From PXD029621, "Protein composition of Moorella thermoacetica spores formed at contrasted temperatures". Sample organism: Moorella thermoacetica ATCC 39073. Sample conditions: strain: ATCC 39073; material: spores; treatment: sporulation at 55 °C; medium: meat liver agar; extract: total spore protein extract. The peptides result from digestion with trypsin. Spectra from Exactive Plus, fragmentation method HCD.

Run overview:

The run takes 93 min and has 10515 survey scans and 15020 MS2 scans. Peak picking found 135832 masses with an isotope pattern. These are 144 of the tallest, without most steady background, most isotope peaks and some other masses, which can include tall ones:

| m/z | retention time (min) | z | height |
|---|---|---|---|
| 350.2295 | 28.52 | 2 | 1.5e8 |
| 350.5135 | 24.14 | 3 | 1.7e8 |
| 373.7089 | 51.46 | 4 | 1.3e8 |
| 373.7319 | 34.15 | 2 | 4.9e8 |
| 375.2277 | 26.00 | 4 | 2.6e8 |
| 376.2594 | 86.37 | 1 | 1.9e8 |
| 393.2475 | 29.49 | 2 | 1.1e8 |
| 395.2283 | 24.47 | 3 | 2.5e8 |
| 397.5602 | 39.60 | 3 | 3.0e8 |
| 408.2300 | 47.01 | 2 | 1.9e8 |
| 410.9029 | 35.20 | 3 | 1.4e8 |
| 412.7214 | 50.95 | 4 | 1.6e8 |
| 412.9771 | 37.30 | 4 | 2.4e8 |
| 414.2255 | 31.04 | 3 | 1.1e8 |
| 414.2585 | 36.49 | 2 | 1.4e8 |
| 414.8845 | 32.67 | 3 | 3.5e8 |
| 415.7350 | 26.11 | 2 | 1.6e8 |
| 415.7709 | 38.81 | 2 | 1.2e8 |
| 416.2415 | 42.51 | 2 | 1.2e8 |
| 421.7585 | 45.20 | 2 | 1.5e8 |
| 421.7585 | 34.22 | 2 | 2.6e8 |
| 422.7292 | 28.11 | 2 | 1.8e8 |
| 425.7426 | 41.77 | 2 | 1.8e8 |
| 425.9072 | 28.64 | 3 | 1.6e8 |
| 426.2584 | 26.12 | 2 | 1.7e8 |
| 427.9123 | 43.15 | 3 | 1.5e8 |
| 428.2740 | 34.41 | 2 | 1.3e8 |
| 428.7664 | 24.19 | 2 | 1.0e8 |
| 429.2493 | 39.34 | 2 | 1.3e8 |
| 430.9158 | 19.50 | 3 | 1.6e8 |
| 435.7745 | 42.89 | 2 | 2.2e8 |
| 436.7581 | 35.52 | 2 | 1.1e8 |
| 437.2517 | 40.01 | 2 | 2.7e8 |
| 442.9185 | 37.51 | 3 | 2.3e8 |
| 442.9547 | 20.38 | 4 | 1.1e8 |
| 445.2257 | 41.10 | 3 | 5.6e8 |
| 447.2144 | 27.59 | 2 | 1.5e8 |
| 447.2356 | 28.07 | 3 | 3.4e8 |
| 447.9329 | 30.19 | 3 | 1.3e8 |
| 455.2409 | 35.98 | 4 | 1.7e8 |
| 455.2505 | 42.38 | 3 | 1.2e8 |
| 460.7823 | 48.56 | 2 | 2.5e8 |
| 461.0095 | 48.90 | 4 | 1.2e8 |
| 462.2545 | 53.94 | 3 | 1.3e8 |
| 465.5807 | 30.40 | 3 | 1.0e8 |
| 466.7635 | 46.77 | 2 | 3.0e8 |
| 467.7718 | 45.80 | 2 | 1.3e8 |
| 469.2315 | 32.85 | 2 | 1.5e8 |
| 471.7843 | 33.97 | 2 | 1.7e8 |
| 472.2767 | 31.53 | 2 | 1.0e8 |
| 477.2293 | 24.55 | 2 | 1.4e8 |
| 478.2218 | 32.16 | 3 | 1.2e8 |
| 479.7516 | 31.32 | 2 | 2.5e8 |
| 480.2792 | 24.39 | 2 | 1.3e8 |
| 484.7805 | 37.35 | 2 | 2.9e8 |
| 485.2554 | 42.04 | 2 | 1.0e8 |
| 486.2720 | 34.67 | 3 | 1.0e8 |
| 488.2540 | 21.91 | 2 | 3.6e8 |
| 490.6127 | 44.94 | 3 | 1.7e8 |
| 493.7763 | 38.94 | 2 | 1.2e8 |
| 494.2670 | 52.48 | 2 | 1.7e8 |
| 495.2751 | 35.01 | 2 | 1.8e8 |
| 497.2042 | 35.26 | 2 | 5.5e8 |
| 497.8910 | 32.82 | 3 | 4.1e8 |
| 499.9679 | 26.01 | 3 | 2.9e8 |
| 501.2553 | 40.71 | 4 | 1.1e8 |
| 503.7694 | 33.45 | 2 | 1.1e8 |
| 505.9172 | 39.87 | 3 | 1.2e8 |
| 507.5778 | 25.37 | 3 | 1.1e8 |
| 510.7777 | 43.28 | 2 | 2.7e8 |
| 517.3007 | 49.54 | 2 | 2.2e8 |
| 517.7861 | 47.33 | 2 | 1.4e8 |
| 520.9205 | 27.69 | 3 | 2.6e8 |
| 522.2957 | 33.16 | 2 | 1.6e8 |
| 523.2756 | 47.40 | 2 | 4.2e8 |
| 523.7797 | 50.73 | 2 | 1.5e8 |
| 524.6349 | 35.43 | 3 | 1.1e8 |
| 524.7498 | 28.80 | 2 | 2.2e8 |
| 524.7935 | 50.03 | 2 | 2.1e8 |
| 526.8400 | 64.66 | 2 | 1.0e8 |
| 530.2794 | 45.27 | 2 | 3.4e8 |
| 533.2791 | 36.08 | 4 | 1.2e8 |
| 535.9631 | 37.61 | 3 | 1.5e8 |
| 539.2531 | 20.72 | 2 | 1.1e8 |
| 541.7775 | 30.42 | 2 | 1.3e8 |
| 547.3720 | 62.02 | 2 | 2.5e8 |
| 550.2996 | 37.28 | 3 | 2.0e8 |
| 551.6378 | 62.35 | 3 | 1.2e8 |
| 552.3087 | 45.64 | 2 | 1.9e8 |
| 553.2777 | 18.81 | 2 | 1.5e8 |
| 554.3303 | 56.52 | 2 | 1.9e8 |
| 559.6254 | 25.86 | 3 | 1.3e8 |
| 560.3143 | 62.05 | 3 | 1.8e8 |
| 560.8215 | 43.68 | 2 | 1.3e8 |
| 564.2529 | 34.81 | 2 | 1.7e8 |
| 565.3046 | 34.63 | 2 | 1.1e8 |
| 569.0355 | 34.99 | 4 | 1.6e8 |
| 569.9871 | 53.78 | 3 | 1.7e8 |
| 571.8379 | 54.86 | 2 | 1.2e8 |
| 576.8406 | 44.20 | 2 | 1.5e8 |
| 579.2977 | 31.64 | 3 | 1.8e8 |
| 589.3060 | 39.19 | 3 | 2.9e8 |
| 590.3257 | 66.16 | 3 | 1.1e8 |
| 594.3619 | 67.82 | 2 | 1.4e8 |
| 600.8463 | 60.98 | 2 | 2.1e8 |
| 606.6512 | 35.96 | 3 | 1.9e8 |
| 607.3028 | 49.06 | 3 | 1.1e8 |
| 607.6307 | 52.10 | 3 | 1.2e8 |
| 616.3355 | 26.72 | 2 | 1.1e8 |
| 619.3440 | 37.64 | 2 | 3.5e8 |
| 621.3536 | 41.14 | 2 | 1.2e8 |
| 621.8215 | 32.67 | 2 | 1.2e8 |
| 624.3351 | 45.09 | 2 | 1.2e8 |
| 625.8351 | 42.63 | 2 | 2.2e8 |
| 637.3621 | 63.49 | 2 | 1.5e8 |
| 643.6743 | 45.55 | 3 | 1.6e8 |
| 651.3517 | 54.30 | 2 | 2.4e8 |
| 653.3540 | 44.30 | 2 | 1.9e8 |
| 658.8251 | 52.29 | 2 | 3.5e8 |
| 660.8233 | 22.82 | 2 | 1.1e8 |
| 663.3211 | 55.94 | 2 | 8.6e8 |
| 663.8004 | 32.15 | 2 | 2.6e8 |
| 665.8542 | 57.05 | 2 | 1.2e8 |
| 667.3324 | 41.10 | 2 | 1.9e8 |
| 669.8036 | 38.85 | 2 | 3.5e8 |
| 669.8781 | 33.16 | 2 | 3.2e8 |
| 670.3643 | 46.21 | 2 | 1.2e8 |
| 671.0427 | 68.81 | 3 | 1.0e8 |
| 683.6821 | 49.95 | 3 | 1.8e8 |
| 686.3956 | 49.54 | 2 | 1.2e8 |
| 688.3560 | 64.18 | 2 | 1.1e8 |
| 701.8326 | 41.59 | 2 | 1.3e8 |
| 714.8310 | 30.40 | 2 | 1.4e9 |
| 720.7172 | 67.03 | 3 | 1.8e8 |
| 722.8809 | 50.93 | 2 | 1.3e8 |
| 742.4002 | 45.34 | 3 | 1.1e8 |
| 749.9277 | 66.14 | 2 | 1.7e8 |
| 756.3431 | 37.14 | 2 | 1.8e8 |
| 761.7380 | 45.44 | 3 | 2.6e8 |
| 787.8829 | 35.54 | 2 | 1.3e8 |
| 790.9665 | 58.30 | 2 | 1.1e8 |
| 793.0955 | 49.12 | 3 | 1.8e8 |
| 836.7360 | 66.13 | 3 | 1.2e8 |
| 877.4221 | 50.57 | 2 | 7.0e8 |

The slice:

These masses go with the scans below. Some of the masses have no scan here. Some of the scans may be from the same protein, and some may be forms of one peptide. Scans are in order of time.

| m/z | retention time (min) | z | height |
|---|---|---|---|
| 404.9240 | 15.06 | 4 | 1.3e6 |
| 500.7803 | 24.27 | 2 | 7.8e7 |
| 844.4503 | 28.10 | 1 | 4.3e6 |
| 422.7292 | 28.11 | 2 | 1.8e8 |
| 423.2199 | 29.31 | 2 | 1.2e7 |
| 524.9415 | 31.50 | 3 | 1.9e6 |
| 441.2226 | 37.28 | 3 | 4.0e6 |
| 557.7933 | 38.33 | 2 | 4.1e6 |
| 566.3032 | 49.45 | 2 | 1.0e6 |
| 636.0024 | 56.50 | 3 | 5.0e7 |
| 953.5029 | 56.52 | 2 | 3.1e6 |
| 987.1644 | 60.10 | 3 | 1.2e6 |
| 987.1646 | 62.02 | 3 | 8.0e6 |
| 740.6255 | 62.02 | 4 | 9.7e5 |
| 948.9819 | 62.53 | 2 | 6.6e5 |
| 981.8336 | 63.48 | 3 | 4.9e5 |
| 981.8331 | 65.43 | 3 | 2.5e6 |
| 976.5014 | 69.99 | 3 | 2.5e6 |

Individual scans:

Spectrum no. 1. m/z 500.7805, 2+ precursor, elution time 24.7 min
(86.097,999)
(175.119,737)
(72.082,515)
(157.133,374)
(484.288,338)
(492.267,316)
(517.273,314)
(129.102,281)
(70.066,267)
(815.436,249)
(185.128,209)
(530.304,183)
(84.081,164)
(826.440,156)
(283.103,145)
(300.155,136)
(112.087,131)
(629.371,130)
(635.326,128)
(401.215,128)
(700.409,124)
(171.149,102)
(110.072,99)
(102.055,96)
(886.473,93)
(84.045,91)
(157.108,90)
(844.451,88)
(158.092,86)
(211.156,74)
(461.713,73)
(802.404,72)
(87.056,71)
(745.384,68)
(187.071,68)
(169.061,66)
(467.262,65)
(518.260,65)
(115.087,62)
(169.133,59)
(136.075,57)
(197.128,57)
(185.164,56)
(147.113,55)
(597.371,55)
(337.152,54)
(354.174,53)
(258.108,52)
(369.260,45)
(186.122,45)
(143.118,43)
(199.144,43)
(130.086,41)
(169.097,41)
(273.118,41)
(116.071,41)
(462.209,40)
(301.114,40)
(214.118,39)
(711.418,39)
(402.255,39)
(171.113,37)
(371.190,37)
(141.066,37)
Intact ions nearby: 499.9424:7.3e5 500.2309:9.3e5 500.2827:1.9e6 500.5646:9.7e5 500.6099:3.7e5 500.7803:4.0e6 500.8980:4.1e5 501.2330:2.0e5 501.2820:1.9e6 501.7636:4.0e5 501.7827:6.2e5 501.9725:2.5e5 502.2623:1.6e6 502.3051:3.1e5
Matches:
* RVIDLNDR - 0.99
Labelled peaks:
(86.097,999) (imm L/I)
(175.119,737) (y1)
(72.082,515) (imm V)
(157.133,374) (none)
(484.288,338) (b4)
(492.267,316) (parent-17(2+))
(517.273,314) (y4)
(129.102,281) (none)
(70.066,267) (none)
(815.436,249) (none)
(185.128,209) (none)
(530.304,183) (none)
(84.081,164) (none)
(826.440,156) (b7)
(283.103,145) (none)
(300.155,136) (none)
(112.087,131) (imm R-17)
(629.371,130) (none)
(635.326,128) (none)
(401.215,128) (none)
(700.409,124) (none)
(171.149,102) (none)
(110.072,99) (none)
(102.055,96) (none)
(886.473,93) (none)
(84.045,91) (none)
(157.108,90) (y1-18)
(844.451,88) (y7)
(158.092,86) (y1-17)
(211.156,74) (none)
(461.713,73) (none)
(802.404,72) (none)
(87.056,71) (imm N)
(745.384,68) (y6)
(187.071,68) (none)
(169.061,66) (none)
(467.262,65) (b4-17)
(518.260,65) (none)
(115.087,62) (none)
(169.133,59) (none)
(136.075,57) (none)
(197.128,57) (none)
(185.164,56) (none)
(147.113,55) (none)
(597.371,55) (b5)
(337.152,54) (none)
(354.174,53) (none)
(258.108,52) (none)
(369.260,45) (b3)
(186.122,45) (none)
(143.118,43) (none)
(199.144,43) (none)
(130.086,41) (none)
(169.097,41) (none)
(273.118,41) (y2-17)
(116.071,41) (none)
(462.209,40) (none)
(301.114,40) (none)
(214.118,39) (none)
(711.418,39) (b6)
(402.255,39) (none)
(171.113,37) (none)
(371.190,37) (none)
(141.066,37) (none)

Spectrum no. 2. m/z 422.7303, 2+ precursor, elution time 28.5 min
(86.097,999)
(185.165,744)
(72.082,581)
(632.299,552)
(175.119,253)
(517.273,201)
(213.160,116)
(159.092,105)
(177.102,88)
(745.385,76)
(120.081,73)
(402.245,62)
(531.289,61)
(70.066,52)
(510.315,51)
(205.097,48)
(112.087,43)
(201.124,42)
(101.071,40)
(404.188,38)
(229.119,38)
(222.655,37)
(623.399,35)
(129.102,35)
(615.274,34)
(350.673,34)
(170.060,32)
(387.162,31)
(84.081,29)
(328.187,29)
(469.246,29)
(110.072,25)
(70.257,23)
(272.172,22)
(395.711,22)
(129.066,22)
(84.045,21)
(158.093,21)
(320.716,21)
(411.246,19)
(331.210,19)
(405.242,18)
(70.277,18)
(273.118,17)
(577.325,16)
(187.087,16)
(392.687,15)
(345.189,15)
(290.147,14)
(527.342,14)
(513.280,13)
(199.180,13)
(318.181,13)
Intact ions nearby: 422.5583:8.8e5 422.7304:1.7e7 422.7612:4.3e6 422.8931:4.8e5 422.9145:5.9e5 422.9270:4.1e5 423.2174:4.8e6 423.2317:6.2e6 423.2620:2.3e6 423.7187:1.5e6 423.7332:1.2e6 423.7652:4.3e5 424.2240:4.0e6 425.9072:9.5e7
Against scan 1, the neutral mass is about 156.10 Da lighter. Recurring here: that scan's y1, y4 and y6. Moved by the same mass: that scan's b3 to 213.160 (b2 here), b4 to 328.187 (b3 here).
Matches:
* VIDLNDR - 0.99
Labelled peaks:
(86.097,999) (imm L/I)
(185.165,744) (a2)
(72.082,581) (imm V)
(632.299,552) (y5)
(175.119,253) (y1)
(517.273,201) (y4)
(213.160,116) (b2)
(159.092,105) (none)
(177.102,88) (none)
(745.385,76) (y6)
(120.081,73) (none)
(402.245,62) (none)
(531.289,61) (none)
(70.066,52) (none)
(510.315,51) (none)
(205.097,48) (none)
(112.087,43) (imm R-17)
(201.124,42) (int. ID-28)
(101.071,40) (none)
(404.188,38) (y3)
(229.119,38) (int. ID)
(222.655,37) (none)
(623.399,35) (none)
(129.102,35) (none)
(615.274,34) (y5-17)
(350.673,34) (none)
(170.060,32) (none)
(387.162,31) (y3-17)
(84.081,29) (none)
(328.187,29) (b3)
(469.246,29) (none)
(110.072,25) (none)
(70.257,23) (none)
(272.172,22) (none)
(395.711,22) (none)
(129.066,22) (none)
(84.045,21) (none)
(158.093,21) (y1-17)
(320.716,21) (none)
(411.246,19) (none)
(331.210,19) (none)
(405.242,18) (none)
(70.277,18) (none)
(273.118,17) (y2-17)
(577.325,16) (none)
(187.087,16) (none)
(392.687,15) (none)
(345.189,15) (none)
(290.147,14) (y2)
(527.342,14) (none)
(513.280,13) (none)
(199.180,13) (none)
(318.181,13) (none)

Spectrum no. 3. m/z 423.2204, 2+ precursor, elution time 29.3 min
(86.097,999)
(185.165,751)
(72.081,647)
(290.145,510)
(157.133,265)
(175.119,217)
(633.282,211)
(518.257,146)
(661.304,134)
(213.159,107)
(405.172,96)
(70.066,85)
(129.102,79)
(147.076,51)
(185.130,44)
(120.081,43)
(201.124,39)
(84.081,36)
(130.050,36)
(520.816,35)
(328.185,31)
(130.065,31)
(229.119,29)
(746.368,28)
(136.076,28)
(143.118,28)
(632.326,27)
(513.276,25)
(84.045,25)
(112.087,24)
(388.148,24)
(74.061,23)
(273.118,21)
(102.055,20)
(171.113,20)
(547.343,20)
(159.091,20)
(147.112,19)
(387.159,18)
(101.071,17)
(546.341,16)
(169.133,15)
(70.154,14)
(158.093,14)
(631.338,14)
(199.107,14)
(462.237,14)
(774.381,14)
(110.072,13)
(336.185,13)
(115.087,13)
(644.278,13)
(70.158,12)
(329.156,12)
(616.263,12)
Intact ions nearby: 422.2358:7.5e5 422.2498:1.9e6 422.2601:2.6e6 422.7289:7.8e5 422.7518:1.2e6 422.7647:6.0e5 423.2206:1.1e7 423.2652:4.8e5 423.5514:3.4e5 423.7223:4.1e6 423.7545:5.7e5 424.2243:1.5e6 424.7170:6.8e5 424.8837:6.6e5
Against scan 2, the neutral mass is about 0.98 Da heavier. The peaks in common include scan 2's b2, b3, y1 and y2. Moved by the same mass: scan 2's y3 to 405.172, y4 to 518.257, y5 to 633.282, y6 to 746.368.
Matches:
* VIDLN(deam)DR - 0.99
Labelled peaks:
(86.097,999) (imm L/I)
(185.165,751) (a2)
(72.081,647) (imm V)
(290.145,510) (y2)
(157.133,265) (none)
(175.119,217) (y1)
(633.282,211) (y5)
(518.257,146) (y4)
(661.304,134) (none)
(213.159,107) (b2)
(405.172,96) (y3)
(70.066,85) (none)
(129.102,79) (none)
(147.076,51) (none)
(185.130,44) (none)
(120.081,43) (none)
(201.124,39) (int. ID-28)
(84.081,36) (none)
(130.050,36) (none)
(520.816,35) (none)
(328.185,31) (b3)
(130.065,31) (none)
(229.119,29) (int. ID)
(746.368,28) (y6)
(136.076,28) (none)
(143.118,28) (none)
(632.326,27) (none)
(513.276,25) (none)
(84.045,25) (none)
(112.087,24) (imm R-17)
(388.148,24) (y3-17)
(74.061,23) (none)
(273.118,21) (y2-17)
(102.055,20) (none)
(171.113,20) (none)
(547.343,20) (none)
(159.091,20) (none)
(147.112,19) (none)
(387.159,18) (y3-18)
(101.071,17) (none)
(546.341,16) (none)
(169.133,15) (none)
(70.154,14) (none)
(158.093,14) (y1-17)
(631.338,14) (none)
(199.107,14) (none)
(462.237,14) (none)
(774.381,14) (none)
(110.072,13) (none)
(336.185,13) (none)
(115.087,13) (none)
(644.278,13) (none)
(70.158,12) (none)
(329.156,12) (none)
(616.263,12) (y5-17)

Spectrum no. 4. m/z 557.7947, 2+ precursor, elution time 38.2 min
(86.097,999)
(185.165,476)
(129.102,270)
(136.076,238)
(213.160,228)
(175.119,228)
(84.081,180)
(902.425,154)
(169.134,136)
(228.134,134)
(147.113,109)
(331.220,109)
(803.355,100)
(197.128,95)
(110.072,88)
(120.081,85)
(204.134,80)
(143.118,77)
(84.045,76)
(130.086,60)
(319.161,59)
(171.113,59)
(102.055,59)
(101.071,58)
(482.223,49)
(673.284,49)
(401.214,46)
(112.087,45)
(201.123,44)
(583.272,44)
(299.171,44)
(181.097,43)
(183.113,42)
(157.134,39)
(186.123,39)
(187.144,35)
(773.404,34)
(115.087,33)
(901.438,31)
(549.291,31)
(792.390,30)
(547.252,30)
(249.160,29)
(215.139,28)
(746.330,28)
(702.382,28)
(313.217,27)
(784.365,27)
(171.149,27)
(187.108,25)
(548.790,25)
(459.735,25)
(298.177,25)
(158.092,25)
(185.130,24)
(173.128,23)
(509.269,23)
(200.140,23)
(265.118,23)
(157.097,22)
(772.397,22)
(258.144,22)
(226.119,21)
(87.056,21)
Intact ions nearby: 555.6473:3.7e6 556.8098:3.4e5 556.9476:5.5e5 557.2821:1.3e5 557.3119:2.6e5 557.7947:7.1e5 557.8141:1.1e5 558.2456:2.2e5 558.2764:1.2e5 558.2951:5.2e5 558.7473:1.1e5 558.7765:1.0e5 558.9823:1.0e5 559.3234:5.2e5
Matches:
* IVVGYTYDGK - 0.99
Labelled peaks:
(86.097,999) (imm L/I)
(185.165,476) (a2)
(129.102,270) (y1-18)
(136.076,238) (imm Y)
(213.160,228) (b2)
(175.119,228) (none)
(84.081,180) (imm K-17)
(902.425,154) (y8)
(169.134,136) (none)
(228.134,134) (none)
(147.113,109) (y1)
(331.220,109) (none)
(803.355,100) (y7)
(197.128,95) (none)
(110.072,88) (none)
(120.081,85) (none)
(204.134,80) (y2)
(143.118,77) (none)
(84.045,76) (none)
(130.086,60) (y1-17)
(319.161,59) (y3)
(171.113,59) (none)
(102.055,59) (none)
(101.071,58) (none)
(482.223,49) (y4)
(673.284,49) (none)
(401.214,46) (none)
(112.087,45) (none)
(201.123,44) (none)
(583.272,44) (y5)
(299.171,44) (none)
(181.097,43) (none)
(183.113,42) (none)
(157.134,39) (none)
(186.123,39) (y2-18)
(187.144,35) (none)
(773.404,34) (none)
(115.087,33) (none)
(901.438,31) (none)
(549.291,31) (parent-18(2+)+i)
(792.390,30) (none)
(547.252,30) (none)
(249.160,29) (none)
(215.139,28) (none)
(746.330,28) (y6)
(702.382,28) (none)
(313.217,27) (none)
(784.365,27) (none)
(171.149,27) (none)
(187.108,25) (y2-17)
(548.790,25) (parent-18(2+))
(459.735,25) (none)
(298.177,25) (none)
(158.092,25) (none)
(185.130,24) (none)
(173.128,23) (none)
(509.269,23) (none)
(200.140,23) (none)
(265.118,23) (int. YT)
(157.097,22) (int. VG)
(772.397,22) (none)
(258.144,22) (none)
(226.119,21) (none)
(87.056,21) (none)

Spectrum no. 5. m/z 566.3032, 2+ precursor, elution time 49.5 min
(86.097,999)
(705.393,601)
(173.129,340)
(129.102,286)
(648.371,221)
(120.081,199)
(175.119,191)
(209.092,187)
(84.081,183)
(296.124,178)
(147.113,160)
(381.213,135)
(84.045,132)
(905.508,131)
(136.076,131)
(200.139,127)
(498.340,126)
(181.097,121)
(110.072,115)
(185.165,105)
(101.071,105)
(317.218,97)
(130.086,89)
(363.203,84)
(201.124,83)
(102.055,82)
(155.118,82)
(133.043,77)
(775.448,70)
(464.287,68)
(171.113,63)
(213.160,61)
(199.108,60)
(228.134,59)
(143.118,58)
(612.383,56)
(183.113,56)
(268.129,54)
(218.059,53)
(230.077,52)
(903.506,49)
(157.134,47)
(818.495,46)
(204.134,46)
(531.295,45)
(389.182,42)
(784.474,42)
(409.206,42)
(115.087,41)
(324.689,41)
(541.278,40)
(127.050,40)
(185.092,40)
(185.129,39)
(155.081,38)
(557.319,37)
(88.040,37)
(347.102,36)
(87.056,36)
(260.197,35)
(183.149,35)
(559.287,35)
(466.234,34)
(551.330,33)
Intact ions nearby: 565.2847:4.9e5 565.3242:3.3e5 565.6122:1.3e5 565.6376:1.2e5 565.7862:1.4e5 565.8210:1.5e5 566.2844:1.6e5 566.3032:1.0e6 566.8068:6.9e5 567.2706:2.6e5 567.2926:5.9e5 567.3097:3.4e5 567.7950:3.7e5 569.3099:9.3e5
Matches:
* EPSLGPSFGIK - 0.99
Labelled peaks:
(86.097,999) (imm L/I)
(705.393,601) (y7)
(173.129,340) (int. SL-28)
(129.102,286) (y1-18)
(648.371,221) (y6)
(120.081,199) (imm F)
(175.119,191) (none)
(209.092,187) (b2-18)
(84.081,183) (imm K-17)
(296.124,178) (b3-18)
(147.113,160) (y1)
(381.213,135) (none)
(84.045,132) (imm E-18)
(905.508,131) (y9)
(136.076,131) (none)
(200.139,127) (none)
(498.340,126) (none)
(181.097,121) (none)
(110.072,115) (none)
(185.165,105) (none)
(101.071,105) (none)
(317.218,97) (y3)
(130.086,89) (y1-17)
(363.203,84) (none)
(201.124,83) (int. SL)
(102.055,82) (a1)
(155.118,82) (none)
(133.043,77) (none)
(775.448,70) (none)
(464.287,68) (y4)
(171.113,63) (int. LG)
(213.160,61) (none)
(199.108,60) (a2)
(228.134,59) (none)
(143.118,58) (int. LG-28)
(612.383,56) (none)
(183.113,56) (int. SL-18)
(268.129,54) (none)
(218.059,53) (none)
(230.077,52) (none)
(903.506,49) (none)
(157.134,47) (none)
(818.495,46) (none)
(204.134,46) (none)
(531.295,45) (none)
(389.182,42) (int. GPSF)
(784.474,42) (none)
(409.206,42) (b4-18)
(115.087,41) (none)
(324.689,41) (y6(2+))
(541.278,40) (none)
(127.050,40) (none)
(185.092,40) (int. PS)
(185.129,39) (none)
(155.081,38) (int. GP)
(557.319,37) (none)
(88.040,37) (none)
(347.102,36) (none)
(87.056,36) (none)
(260.197,35) (y2)
(183.149,35) (none)
(559.287,35) (none)
(466.234,34) (b5-18)
(551.330,33) (none)

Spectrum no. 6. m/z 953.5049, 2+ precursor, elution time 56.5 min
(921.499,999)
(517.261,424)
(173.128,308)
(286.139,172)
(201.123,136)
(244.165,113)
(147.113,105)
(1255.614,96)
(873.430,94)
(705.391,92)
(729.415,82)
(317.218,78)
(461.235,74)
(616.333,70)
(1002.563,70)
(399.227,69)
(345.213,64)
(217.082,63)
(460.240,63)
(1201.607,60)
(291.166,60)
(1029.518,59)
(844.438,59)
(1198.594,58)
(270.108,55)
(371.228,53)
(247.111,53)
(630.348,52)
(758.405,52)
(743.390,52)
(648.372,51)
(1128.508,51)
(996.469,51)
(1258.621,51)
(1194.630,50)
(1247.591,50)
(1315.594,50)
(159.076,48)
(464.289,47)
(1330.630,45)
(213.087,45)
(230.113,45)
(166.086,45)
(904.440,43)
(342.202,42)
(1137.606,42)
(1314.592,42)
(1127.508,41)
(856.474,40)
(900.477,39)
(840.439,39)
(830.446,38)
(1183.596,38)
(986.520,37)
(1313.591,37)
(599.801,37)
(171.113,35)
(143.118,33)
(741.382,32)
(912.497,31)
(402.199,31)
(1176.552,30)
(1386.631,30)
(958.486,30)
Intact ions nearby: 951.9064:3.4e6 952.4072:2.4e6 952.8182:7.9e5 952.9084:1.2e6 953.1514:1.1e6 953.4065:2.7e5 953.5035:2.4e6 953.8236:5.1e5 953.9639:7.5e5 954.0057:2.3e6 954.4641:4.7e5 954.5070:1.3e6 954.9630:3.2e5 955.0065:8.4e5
Relative to scan 5, the neutral mass is about 774.40 Da heavier. Shared peaks include scan 5's y1, y3, y4, y6 and y7.
Matches:
* VM(ox)VC(cam)LREPSLGPSFGIK - 0.90
Labelled peaks:
(921.499,999) (parent-64(2+))
(517.261,424) (none)
(173.128,308) (none)
(286.139,172) (none)
(201.123,136) (none)
(244.165,113) (none)
(147.113,105) (y1)
(1255.614,96) (none)
(873.430,94) (none)
(705.391,92) (y7)
(729.415,82) (none)
(317.218,78) (y3)
(461.235,74) (none)
(616.333,70) (none)
(1002.563,70) (y10)
(399.227,69) (none)
(345.213,64) (none)
(217.082,63) (none)
(460.240,63) (none)
(1201.607,60) (b10)
(291.166,60) (none)
(1029.518,59) (none)
(844.438,59) (none)
(1198.594,58) (none)
(270.108,55) (none)
(371.228,53) (none)
(247.111,53) (b2)
(630.348,52) (none)
(758.405,52) (none)
(743.390,52) (none)
(648.372,51) (y6)
(1128.508,51) (none)
(996.469,51) (none)
(1258.621,51) (b11)
(1194.630,50) (b11-64)
(1247.591,50) (none)
(1315.594,50) (none)
(159.076,48) (none)
(464.289,47) (y4)
(1330.630,45) (none)
(213.087,45) (none)
(230.113,45) (none)
(166.086,45) (none)
(904.440,43) (b7)
(342.202,42) (none)
(1137.606,42) (b10-64)
(1314.592,42) (none)
(1127.508,41) (none)
(856.474,40) (none)
(900.477,39) (none)
(840.439,39) (b7-64)
(830.446,38) (y15(2+))
(1183.596,38) (b10-18)
(986.520,37) (none)
(1313.591,37) (none)
(599.801,37) (none)
(171.113,35) (none)
(143.118,33) (none)
(741.382,32) (none)
(912.497,31) (none)
(402.199,31) (none)
(1176.552,30) (none)
(1386.631,30) (none)
(958.486,30) (none)
Further peaks fit a co-eluting peptide: AVDLLM(ox)AM(ox)ANDLGVDTPK, 2+, precursor 953.47. Ions: b2 171.113, y2 244.165, b3 286.139, y3 345.213, y4 460.240, y6 616.333, y7 729.415, y8 844.438, y9 958.486, y10 1029.518, y11 1176.552, y12 1247.591

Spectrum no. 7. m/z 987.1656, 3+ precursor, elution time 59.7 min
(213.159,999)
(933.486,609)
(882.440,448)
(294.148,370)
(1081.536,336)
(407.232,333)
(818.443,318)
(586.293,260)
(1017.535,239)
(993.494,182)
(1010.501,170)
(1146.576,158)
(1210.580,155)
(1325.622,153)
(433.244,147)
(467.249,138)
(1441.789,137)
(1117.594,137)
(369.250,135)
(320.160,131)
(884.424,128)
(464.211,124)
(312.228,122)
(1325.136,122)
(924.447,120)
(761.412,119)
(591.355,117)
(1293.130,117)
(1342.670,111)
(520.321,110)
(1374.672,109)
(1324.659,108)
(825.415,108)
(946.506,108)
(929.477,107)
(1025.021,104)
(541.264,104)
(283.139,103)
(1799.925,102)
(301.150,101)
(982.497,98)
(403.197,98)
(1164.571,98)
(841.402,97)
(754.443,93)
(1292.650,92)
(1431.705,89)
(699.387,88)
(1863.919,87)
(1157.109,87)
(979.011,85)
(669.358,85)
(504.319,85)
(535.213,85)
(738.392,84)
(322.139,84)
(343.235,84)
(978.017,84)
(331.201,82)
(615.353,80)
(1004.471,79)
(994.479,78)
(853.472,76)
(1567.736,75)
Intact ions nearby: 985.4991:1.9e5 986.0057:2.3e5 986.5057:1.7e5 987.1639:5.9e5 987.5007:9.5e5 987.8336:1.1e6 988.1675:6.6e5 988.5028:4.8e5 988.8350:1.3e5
Matches:
* IVVGYTYDGKPVTAGDLEAQGSM(ox)ALLM(ox)K - 0.99
Labelled peaks:
(213.159,999) (b2)
(933.486,609) (none)
(882.440,448) (y8)
(294.148,370) (y2)
(1081.536,336) (y10)
(407.232,333) (y3)
(818.443,318) (y8-64)
(586.293,260) (none)
(1017.535,239) (y10-64)
(993.494,182) (none)
(1010.501,170) (y9)
(1146.576,158) (y11-64)
(1210.580,155) (y11)
(1325.622,153) (none)
(433.244,147) (none)
(467.249,138) (none)
(1441.789,137) (none)
(1117.594,137) (none)
(369.250,135) (b4)
(320.160,131) (int. VGY)
(884.424,128) (none)
(464.211,124) (int. YDGK)
(312.228,122) (b3)
(1325.136,122) (none)
(924.447,120) (none)
(761.412,119) (none)
(591.355,117) (y5)
(1293.130,117) (none)
(1342.670,111) (none)
(520.321,110) (y4)
(1374.672,109) (none)
(1324.659,108) (none)
(825.415,108) (y7)
(946.506,108) (y9-64)
(929.477,107) (none)
(1025.021,104) (y20(2+))
(541.264,104) (int. PVTAGD)
(283.139,103) (none)
(1799.925,102) (y18-64)
(301.150,101) (int. DGK)
(982.497,98) (none)
(403.197,98) (none)
(1164.571,98) (none)
(841.402,97) (none)
(754.443,93) (none)
(1292.650,92) (none)
(1431.705,89) (y14-64)
(699.387,88) (none)
(1863.919,87) (y18)
(1157.109,87) (none)
(979.011,85) (none)
(669.358,85) (none)
(504.319,85) (none)
(535.213,85) (none)
(738.392,84) (y6)
(322.139,84) (int. GYT)
(343.235,84) (y3-64)
(978.017,84) (none)
(331.201,82) (none)
(615.353,80) (b6-18)
(1004.471,79) (none)
(994.479,78) (none)
(853.472,76) (none)
(1567.736,75) (none)

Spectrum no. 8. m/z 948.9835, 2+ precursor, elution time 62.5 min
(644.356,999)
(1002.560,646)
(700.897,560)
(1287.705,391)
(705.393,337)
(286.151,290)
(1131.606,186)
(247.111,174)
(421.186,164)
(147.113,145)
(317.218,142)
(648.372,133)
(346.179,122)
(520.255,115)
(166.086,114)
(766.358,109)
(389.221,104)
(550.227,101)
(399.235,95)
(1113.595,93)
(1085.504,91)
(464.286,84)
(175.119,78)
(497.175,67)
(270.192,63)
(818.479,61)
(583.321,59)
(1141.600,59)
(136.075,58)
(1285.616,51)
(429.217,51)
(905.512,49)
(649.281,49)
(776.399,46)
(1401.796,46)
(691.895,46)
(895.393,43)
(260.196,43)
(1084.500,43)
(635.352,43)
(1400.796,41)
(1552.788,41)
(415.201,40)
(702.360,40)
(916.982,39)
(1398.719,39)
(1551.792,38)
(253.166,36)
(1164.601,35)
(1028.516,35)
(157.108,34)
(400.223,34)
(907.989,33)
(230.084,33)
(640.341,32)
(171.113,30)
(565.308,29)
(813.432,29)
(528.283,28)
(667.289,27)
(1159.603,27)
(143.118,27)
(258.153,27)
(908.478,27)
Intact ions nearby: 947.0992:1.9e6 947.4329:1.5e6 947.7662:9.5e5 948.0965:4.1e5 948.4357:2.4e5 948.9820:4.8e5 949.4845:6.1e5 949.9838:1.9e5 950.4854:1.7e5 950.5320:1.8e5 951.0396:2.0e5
Against scan 6, this peptide measures about 9.04 Da lighter. Recurring here: scan 6's b2, y1, y3, y4, y6, y7 and y10. Moved by the same mass: scan 6's b7 to 895.393.
Matches:
* VM(ox)VC(triox)LREPSLGPSFGIK - 0.90
Labelled peaks:
(644.356,999) (y12(2+))
(1002.560,646) (y10)
(700.897,560) (y13(2+))
(1287.705,391) (y12)
(705.393,337) (y7)
(286.151,290) (int. RE)
(1131.606,186) (y11)
(247.111,174) (b2)
(421.186,164) (int. C(triox)LR)
(147.113,145) (y1)
(317.218,142) (y3)
(648.372,133) (y6)
(346.179,122) (b3)
(520.255,115) (int. VC(triox)LR)
(166.086,114) (none)
(766.358,109) (b6)
(389.221,104) (none)
(550.227,101) (int. C(triox)LRE)
(399.235,95) (int. LRE)
(1113.595,93) (y11-18)
(1085.504,91) (none)
(464.286,84) (y4)
(175.119,78) (none)
(497.175,67) (b4)
(270.192,63) (int. LR)
(818.479,61) (y8)
(583.321,59) (none)
(1141.600,59) (none)
(136.075,58) (none)
(1285.616,51) (none)
(429.217,51) (none)
(905.512,49) (y9)
(649.281,49) (none)
(776.399,46) (y14(2+))
(1401.796,46) (y13+i)
(691.895,46) (y13-18(2+))
(895.393,43) (b7)
(260.196,43) (y2)
(1084.500,43) (none)
(635.352,43) (y12-18(2+))
(1400.796,41) (y13)
(1552.788,41) (y14+i)
(415.201,40) (none)
(702.360,40) (b6-64)
(916.982,39) (parent-64(2+))
(1398.719,39) (none)
(1551.792,38) (y14)
(253.166,36) (none)
(1164.601,35) (none)
(1028.516,35) (none)
(157.108,34) (none)
(400.223,34) (none)
(907.989,33) (none)
(230.084,33) (none)
(640.341,32) (none)
(171.113,30) (int. LG)
(565.308,29) (none)
(813.432,29) (none)
(528.283,28) (none)
(667.289,27) (none)
(1159.603,27) (none)
(143.118,27) (int. LG-28)
(258.153,27) (int. RE-28)
(908.478,27) (none)

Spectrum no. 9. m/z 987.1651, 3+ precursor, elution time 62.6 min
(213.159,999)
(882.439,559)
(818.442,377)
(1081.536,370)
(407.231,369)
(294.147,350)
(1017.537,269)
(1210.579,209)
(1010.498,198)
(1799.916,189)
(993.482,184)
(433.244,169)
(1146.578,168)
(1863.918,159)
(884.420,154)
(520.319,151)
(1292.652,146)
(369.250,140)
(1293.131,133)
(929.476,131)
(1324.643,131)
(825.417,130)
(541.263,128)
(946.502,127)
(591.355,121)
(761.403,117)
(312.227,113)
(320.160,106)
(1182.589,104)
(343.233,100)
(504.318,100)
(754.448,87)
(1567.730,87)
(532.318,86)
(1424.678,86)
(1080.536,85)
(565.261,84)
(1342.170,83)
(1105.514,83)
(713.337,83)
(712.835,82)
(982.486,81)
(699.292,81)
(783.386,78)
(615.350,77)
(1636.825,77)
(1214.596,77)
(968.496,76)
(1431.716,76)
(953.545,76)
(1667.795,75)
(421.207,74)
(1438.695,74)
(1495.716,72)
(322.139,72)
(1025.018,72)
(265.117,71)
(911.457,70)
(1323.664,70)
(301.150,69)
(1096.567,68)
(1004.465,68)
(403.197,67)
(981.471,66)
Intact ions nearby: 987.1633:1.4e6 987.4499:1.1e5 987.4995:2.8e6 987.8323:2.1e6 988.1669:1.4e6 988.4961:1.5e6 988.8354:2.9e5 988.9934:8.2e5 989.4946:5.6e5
The same precursor as scan 7, but 3 min later. Recurring here: that scan's y5, y7, y8, y9, y10, y11, y18 and y20(2+).
Matches:
* IVVGYTYDGKPVTAGDLEAQGSM(ox)ALLM(ox)K - 0.99
Labelled peaks:
(213.159,999) (b2)
(882.439,559) (y8)
(818.442,377) (y8-64)
(1081.536,370) (y10)
(407.231,369) (y3)
(294.147,350) (y2)
(1017.537,269) (y10-64)
(1210.579,209) (y11)
(1010.498,198) (y9)
(1799.916,189) (y18-64)
(993.482,184) (y9-17)
(433.244,169) (none)
(1146.578,168) (y11-64)
(1863.918,159) (y18)
(884.420,154) (none)
(520.319,151) (y4)
(1292.652,146) (none)
(369.250,140) (b4)
(1293.131,133) (none)
(929.476,131) (none)
(1324.643,131) (y25(2+))
(825.417,130) (y7)
(541.263,128) (int. PVTAGD)
(946.502,127) (y9-64)
(591.355,121) (y5)
(761.403,117) (b15(2+))
(312.227,113) (b3)
(320.160,106) (int. VGY)
(1182.589,104) (y23-64(2+))
(343.233,100) (y3-64)
(504.318,100) (a5)
(754.448,87) (none)
(1567.730,87) (none)
(532.318,86) (b5)
(1424.678,86) (none)
(1080.536,85) (none)
(565.261,84) (none)
(1342.170,83) (none)
(1105.514,83) (none)
(713.337,83) (none)
(712.835,82) (none)
(982.486,81) (none)
(699.292,81) (none)
(783.386,78) (none)
(615.350,77) (b6-18)
(1636.825,77) (b16)
(1214.596,77) (y23(2+))
(968.496,76) (none)
(1431.716,76) (y14-64)
(953.545,76) (none)
(1667.795,75) (y16)
(421.207,74) (int. VGYT)
(1438.695,74) (y13)
(1495.716,72) (y14)
(322.139,72) (int. GYT)
(1025.018,72) (y20(2+))
(265.117,71) (int. YT)
(911.457,70) (b8)
(1323.664,70) (y12)
(301.150,69) (int. DGK)
(1096.567,68) (b10)
(1004.465,68) (none)
(403.197,67) (none)
(981.471,66) (none)

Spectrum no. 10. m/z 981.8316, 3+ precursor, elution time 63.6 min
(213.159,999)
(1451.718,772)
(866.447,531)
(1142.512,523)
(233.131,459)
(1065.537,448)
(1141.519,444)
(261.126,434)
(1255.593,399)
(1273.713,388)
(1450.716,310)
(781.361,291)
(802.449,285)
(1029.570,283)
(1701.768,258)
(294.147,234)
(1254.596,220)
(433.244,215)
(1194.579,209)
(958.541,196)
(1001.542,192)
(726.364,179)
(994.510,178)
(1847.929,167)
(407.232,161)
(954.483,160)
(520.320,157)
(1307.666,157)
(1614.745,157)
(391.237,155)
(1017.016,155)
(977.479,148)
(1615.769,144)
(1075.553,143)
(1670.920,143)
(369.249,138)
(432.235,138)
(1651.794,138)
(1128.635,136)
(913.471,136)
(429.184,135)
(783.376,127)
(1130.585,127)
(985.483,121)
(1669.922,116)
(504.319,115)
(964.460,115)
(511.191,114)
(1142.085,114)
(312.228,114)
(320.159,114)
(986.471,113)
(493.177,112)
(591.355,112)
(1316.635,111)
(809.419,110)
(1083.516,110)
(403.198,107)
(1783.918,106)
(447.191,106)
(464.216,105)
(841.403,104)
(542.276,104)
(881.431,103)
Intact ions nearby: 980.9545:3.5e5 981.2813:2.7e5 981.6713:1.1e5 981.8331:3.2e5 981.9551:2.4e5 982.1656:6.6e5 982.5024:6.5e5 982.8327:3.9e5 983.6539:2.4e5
Relative to scan 9, the neutral mass is about 16.00 Da lighter. Recurring here: that scan's b2, b3, b4, y2, y3, y4 and y5. Shifted by that mass: scan 9's y7 to 809.419, y8 to 866.447, y9 to 994.510, y10 to 1065.537, y11 to 1194.579.
Matches:
* IVVGYTYDGKPVTAGDLEAQGSMALLM(ox)K - 0.99
Labelled peaks:
(213.159,999) (b2)
(1451.718,772) (none)
(866.447,531) (y8)
(1142.512,523) (none)
(233.131,459) (none)
(1065.537,448) (y10)
(1141.519,444) (none)
(261.126,434) (none)
(1255.593,399) (none)
(1273.713,388) (none)
(1450.716,310) (none)
(781.361,291) (none)
(802.449,285) (y8-64)
(1029.570,283) (none)
(1701.768,258) (none)
(294.147,234) (y2)
(1254.596,220) (none)
(433.244,215) (none)
(1194.579,209) (y11)
(958.541,196) (none)
(1001.542,192) (y10-64)
(726.364,179) (none)
(994.510,178) (y9)
(1847.929,167) (y18)
(407.232,161) (y3)
(954.483,160) (none)
(520.320,157) (y4)
(1307.666,157) (y12)
(1614.745,157) (none)
(391.237,155) (none)
(1017.016,155) (y20(2+))
(977.479,148) (y9-17)
(1615.769,144) (none)
(1075.553,143) (none)
(1670.920,143) (none)
(369.249,138) (b4)
(432.235,138) (none)
(1651.794,138) (y16)
(1128.635,136) (none)
(913.471,136) (none)
(429.184,135) (none)
(783.376,127) (none)
(1130.585,127) (y11-64)
(985.483,121) (none)
(1669.922,116) (none)
(504.319,115) (none)
(964.460,115) (none)
(511.191,114) (none)
(1142.085,114) (none)
(312.228,114) (b3)
(320.159,114) (int. VGY)
(986.471,113) (none)
(493.177,112) (none)
(591.355,112) (y5)
(1316.635,111) (y25(2+))
(809.419,110) (y7)
(1083.516,110) (none)
(403.198,107) (int. SMAL)
(1783.918,106) (y18-64)
(447.191,106) (none)
(464.216,105) (int. YDGK)
(841.403,104) (none)
(542.276,104) (none)
(881.431,103) (none)

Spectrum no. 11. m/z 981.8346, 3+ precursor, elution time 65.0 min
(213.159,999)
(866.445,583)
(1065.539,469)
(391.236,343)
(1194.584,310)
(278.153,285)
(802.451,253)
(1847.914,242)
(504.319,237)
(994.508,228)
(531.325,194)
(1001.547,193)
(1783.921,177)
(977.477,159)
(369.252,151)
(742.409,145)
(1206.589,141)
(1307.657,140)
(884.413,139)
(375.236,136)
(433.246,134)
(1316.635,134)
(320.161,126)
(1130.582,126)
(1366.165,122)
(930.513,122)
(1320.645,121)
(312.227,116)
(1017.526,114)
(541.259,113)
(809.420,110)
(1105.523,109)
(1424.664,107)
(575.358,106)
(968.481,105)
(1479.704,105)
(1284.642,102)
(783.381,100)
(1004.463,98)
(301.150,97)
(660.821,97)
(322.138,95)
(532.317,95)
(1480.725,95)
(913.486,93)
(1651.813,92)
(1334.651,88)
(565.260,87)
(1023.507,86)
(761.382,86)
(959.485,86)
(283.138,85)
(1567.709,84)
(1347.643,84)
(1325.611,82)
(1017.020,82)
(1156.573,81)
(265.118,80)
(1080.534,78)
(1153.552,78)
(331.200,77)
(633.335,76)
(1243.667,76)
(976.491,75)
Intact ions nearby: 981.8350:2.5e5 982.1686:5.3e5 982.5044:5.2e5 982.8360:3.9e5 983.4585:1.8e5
Same precursor as scan 10. A modification may sit on another residue here, which would move the fragments between the two sites. Recurring here: scan 10's y9, y10, y11, y12, y16, y18, y20(2+) and y25(2+).
Matches:
* IVVGYTYDGKPVTAGDLEAQGSM(ox)ALLMK - 0.99
Labelled peaks:
(213.159,999) (b2)
(866.445,583) (y8)
(1065.539,469) (y10)
(391.236,343) (y3)
(1194.584,310) (y11)
(278.153,285) (y2)
(802.451,253) (y8-64)
(1847.914,242) (y18)
(504.319,237) (y4)
(994.508,228) (y9)
(531.325,194) (none)
(1001.547,193) (y10-64)
(1783.921,177) (y18-64)
(977.477,159) (y9-17)
(369.252,151) (b4)
(742.409,145) (none)
(1206.589,141) (y23(2+))
(1307.657,140) (y12)
(884.413,139) (none)
(375.236,136) (none)
(433.246,134) (none)
(1316.635,134) (y25(2+))
(320.161,126) (int. VGY)
(1130.582,126) (y11-64)
(1366.165,122) (y26(2+))
(930.513,122) (none)
(1320.645,121) (none)
(312.227,116) (b3)
(1017.526,114) (y20(2+)+i)
(541.259,113) (int. PVTAGD)
(809.420,110) (y7)
(1105.523,109) (none)
(1424.664,107) (none)
(575.358,106) (y5)
(968.481,105) (b9)
(1479.704,105) (y14)
(1284.642,102) (none)
(783.381,100) (none)
(1004.463,98) (none)
(301.150,97) (int. DGK)
(660.821,97) (none)
(322.138,95) (int. GYT)
(532.317,95) (b5)
(1480.725,95) (none)
(913.486,93) (none)
(1651.813,92) (y16)
(1334.651,88) (none)
(565.260,87) (none)
(1023.507,86) (none)
(761.382,86) (none)
(959.485,86) (none)
(283.138,85) (none)
(1567.709,84) (none)
(1347.643,84) (none)
(1325.611,82) (none)
(1017.020,82) (y20(2+))
(1156.573,81) (none)
(265.118,80) (int. YT)
(1080.534,78) (none)
(1153.552,78) (none)
(331.200,77) (none)
(633.335,76) (none)
(1243.667,76) (y12-64)
(976.491,75) (y9-18)

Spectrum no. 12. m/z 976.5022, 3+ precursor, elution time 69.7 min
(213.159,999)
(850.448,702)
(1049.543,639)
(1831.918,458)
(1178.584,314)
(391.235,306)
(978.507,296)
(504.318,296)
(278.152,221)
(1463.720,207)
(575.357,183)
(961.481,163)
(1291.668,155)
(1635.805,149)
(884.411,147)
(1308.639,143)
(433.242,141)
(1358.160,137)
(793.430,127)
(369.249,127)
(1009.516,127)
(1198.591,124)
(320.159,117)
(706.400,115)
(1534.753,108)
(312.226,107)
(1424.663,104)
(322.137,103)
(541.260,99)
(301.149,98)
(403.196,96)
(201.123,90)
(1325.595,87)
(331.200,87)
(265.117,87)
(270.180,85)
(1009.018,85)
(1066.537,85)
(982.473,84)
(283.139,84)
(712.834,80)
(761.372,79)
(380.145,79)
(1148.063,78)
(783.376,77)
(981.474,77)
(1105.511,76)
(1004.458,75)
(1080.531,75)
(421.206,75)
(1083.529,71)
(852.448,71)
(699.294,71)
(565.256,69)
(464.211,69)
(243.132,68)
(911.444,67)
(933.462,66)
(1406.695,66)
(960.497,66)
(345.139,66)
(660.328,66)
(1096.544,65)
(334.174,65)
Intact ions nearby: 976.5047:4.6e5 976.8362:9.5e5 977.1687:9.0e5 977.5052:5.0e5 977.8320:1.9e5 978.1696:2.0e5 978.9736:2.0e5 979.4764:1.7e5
Compared with scan 10, the neutral mass is about 15.99 Da lighter. The peaks in common include scan 10's b2, b3 and b4. Moved by the same mass: scan 10's y2 to 278.152, y3 to 391.235, y5 to 575.357, y7 to 793.430, y8 to 850.448.
Matches:
* IVVGYTYDGKPVTAGDLEAQGSMALLMK - 0.99
Labelled peaks:
(213.159,999) (b2)
(850.448,702) (y8)
(1049.543,639) (y10)
(1831.918,458) (y18)
(1178.584,314) (y11)
(391.235,306) (y3)
(978.507,296) (y9)
(504.318,296) (y4)
(278.152,221) (y2)
(1463.720,207) (y14)
(575.357,183) (y5)
(961.481,163) (y9-17)
(1291.668,155) (y12)
(1635.805,149) (y16)
(884.411,147) (none)
(1308.639,143) (y25(2+))
(433.242,141) (none)
(1358.160,137) (y26(2+))
(793.430,127) (y7)
(369.249,127) (b4)
(1009.516,127) (y20(2+)+i)
(1198.591,124) (y23(2+))
(320.159,117) (int. VGY)
(706.400,115) (y6)
(1534.753,108) (y15)
(312.226,107) (b3)
(1424.663,104) (none)
(322.137,103) (int. GYT)
(541.260,99) (int. PVTAGD)
(301.149,98) (int. DGK)
(403.196,96) (none)
(201.123,90) (int. VT)
(1325.595,87) (none)
(331.200,87) (none)
(265.117,87) (int. YT)
(270.180,85) (none)
(1009.018,85) (y20(2+))
(1066.537,85) (y21(2+))
(982.473,84) (none)
(283.139,84) (none)
(712.834,80) (none)
(761.372,79) (none)
(380.145,79) (int. TYD)
(1148.063,78) (y22(2+))
(783.376,77) (none)
(981.474,77) (none)
(1105.511,76) (none)
(1004.458,75) (none)
(1080.531,75) (none)
(421.206,75) (int. VGYT)
(1083.529,71) (none)
(852.448,71) (none)
(699.294,71) (none)
(565.256,69) (none)
(464.211,69) (int. YDGK)
(243.132,68) (int. LE)
(911.444,67) (b8)
(933.462,66) (none)
(1406.695,66) (y13)
(960.497,66) (y9-18)
(345.139,66) (int. TAGD)
(660.328,66) (none)
(1096.544,65) (none)
(334.174,65) (none)

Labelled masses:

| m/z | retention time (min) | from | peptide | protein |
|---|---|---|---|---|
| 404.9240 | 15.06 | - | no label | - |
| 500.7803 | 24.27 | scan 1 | RVIDLNDR | fhs |
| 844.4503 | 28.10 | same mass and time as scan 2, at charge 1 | VIDLNDR | fhs |
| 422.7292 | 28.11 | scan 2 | VIDLNDR | fhs |
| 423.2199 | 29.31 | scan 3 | VIDLN(deam)DR | fhs |
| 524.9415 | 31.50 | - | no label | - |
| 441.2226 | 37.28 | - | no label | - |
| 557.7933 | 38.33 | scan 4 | IVVGYTYDGK | fhs |
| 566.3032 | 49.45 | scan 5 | EPSLGPSFGIK | fhs |
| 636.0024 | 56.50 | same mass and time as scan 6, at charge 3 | VM(ox)VC(cam)LREPSLGPSFGIK | fhs |
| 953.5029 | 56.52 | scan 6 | VM(ox)VC(cam)LREPSLGPSFGIK | fhs |
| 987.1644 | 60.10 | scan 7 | IVVGYTYDGKPVTAGDLEAQGSM(ox)ALLM(ox)K | fhs |
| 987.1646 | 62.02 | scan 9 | IVVGYTYDGKPVTAGDLEAQGSM(ox)ALLM(ox)K | fhs |
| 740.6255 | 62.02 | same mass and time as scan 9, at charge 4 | IVVGYTYDGKPVTAGDLEAQGSM(ox)ALLM(ox)K | fhs |
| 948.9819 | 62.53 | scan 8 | VM(ox)VC(triox)LREPSLGPSFGIK | fhs |
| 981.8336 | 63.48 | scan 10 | IVVGYTYDGKPVTAGDLEAQGSMALLM(ox)K | fhs |
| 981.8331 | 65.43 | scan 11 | IVVGYTYDGKPVTAGDLEAQGSM(ox)ALLMK | fhs |
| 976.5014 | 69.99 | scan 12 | IVVGYTYDGKPVTAGDLEAQGSMALLMK | fhs |

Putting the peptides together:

- Scans 1, 2, 3, 4, 5, 6, 7, 8, 9, 10, 11 and 12: 6 peptides of Formate--tetrahydrofolate ligase (fhs, Q2RM91). These scans cover residues 92-108, 168-175 and 225-252 of its 559 residues.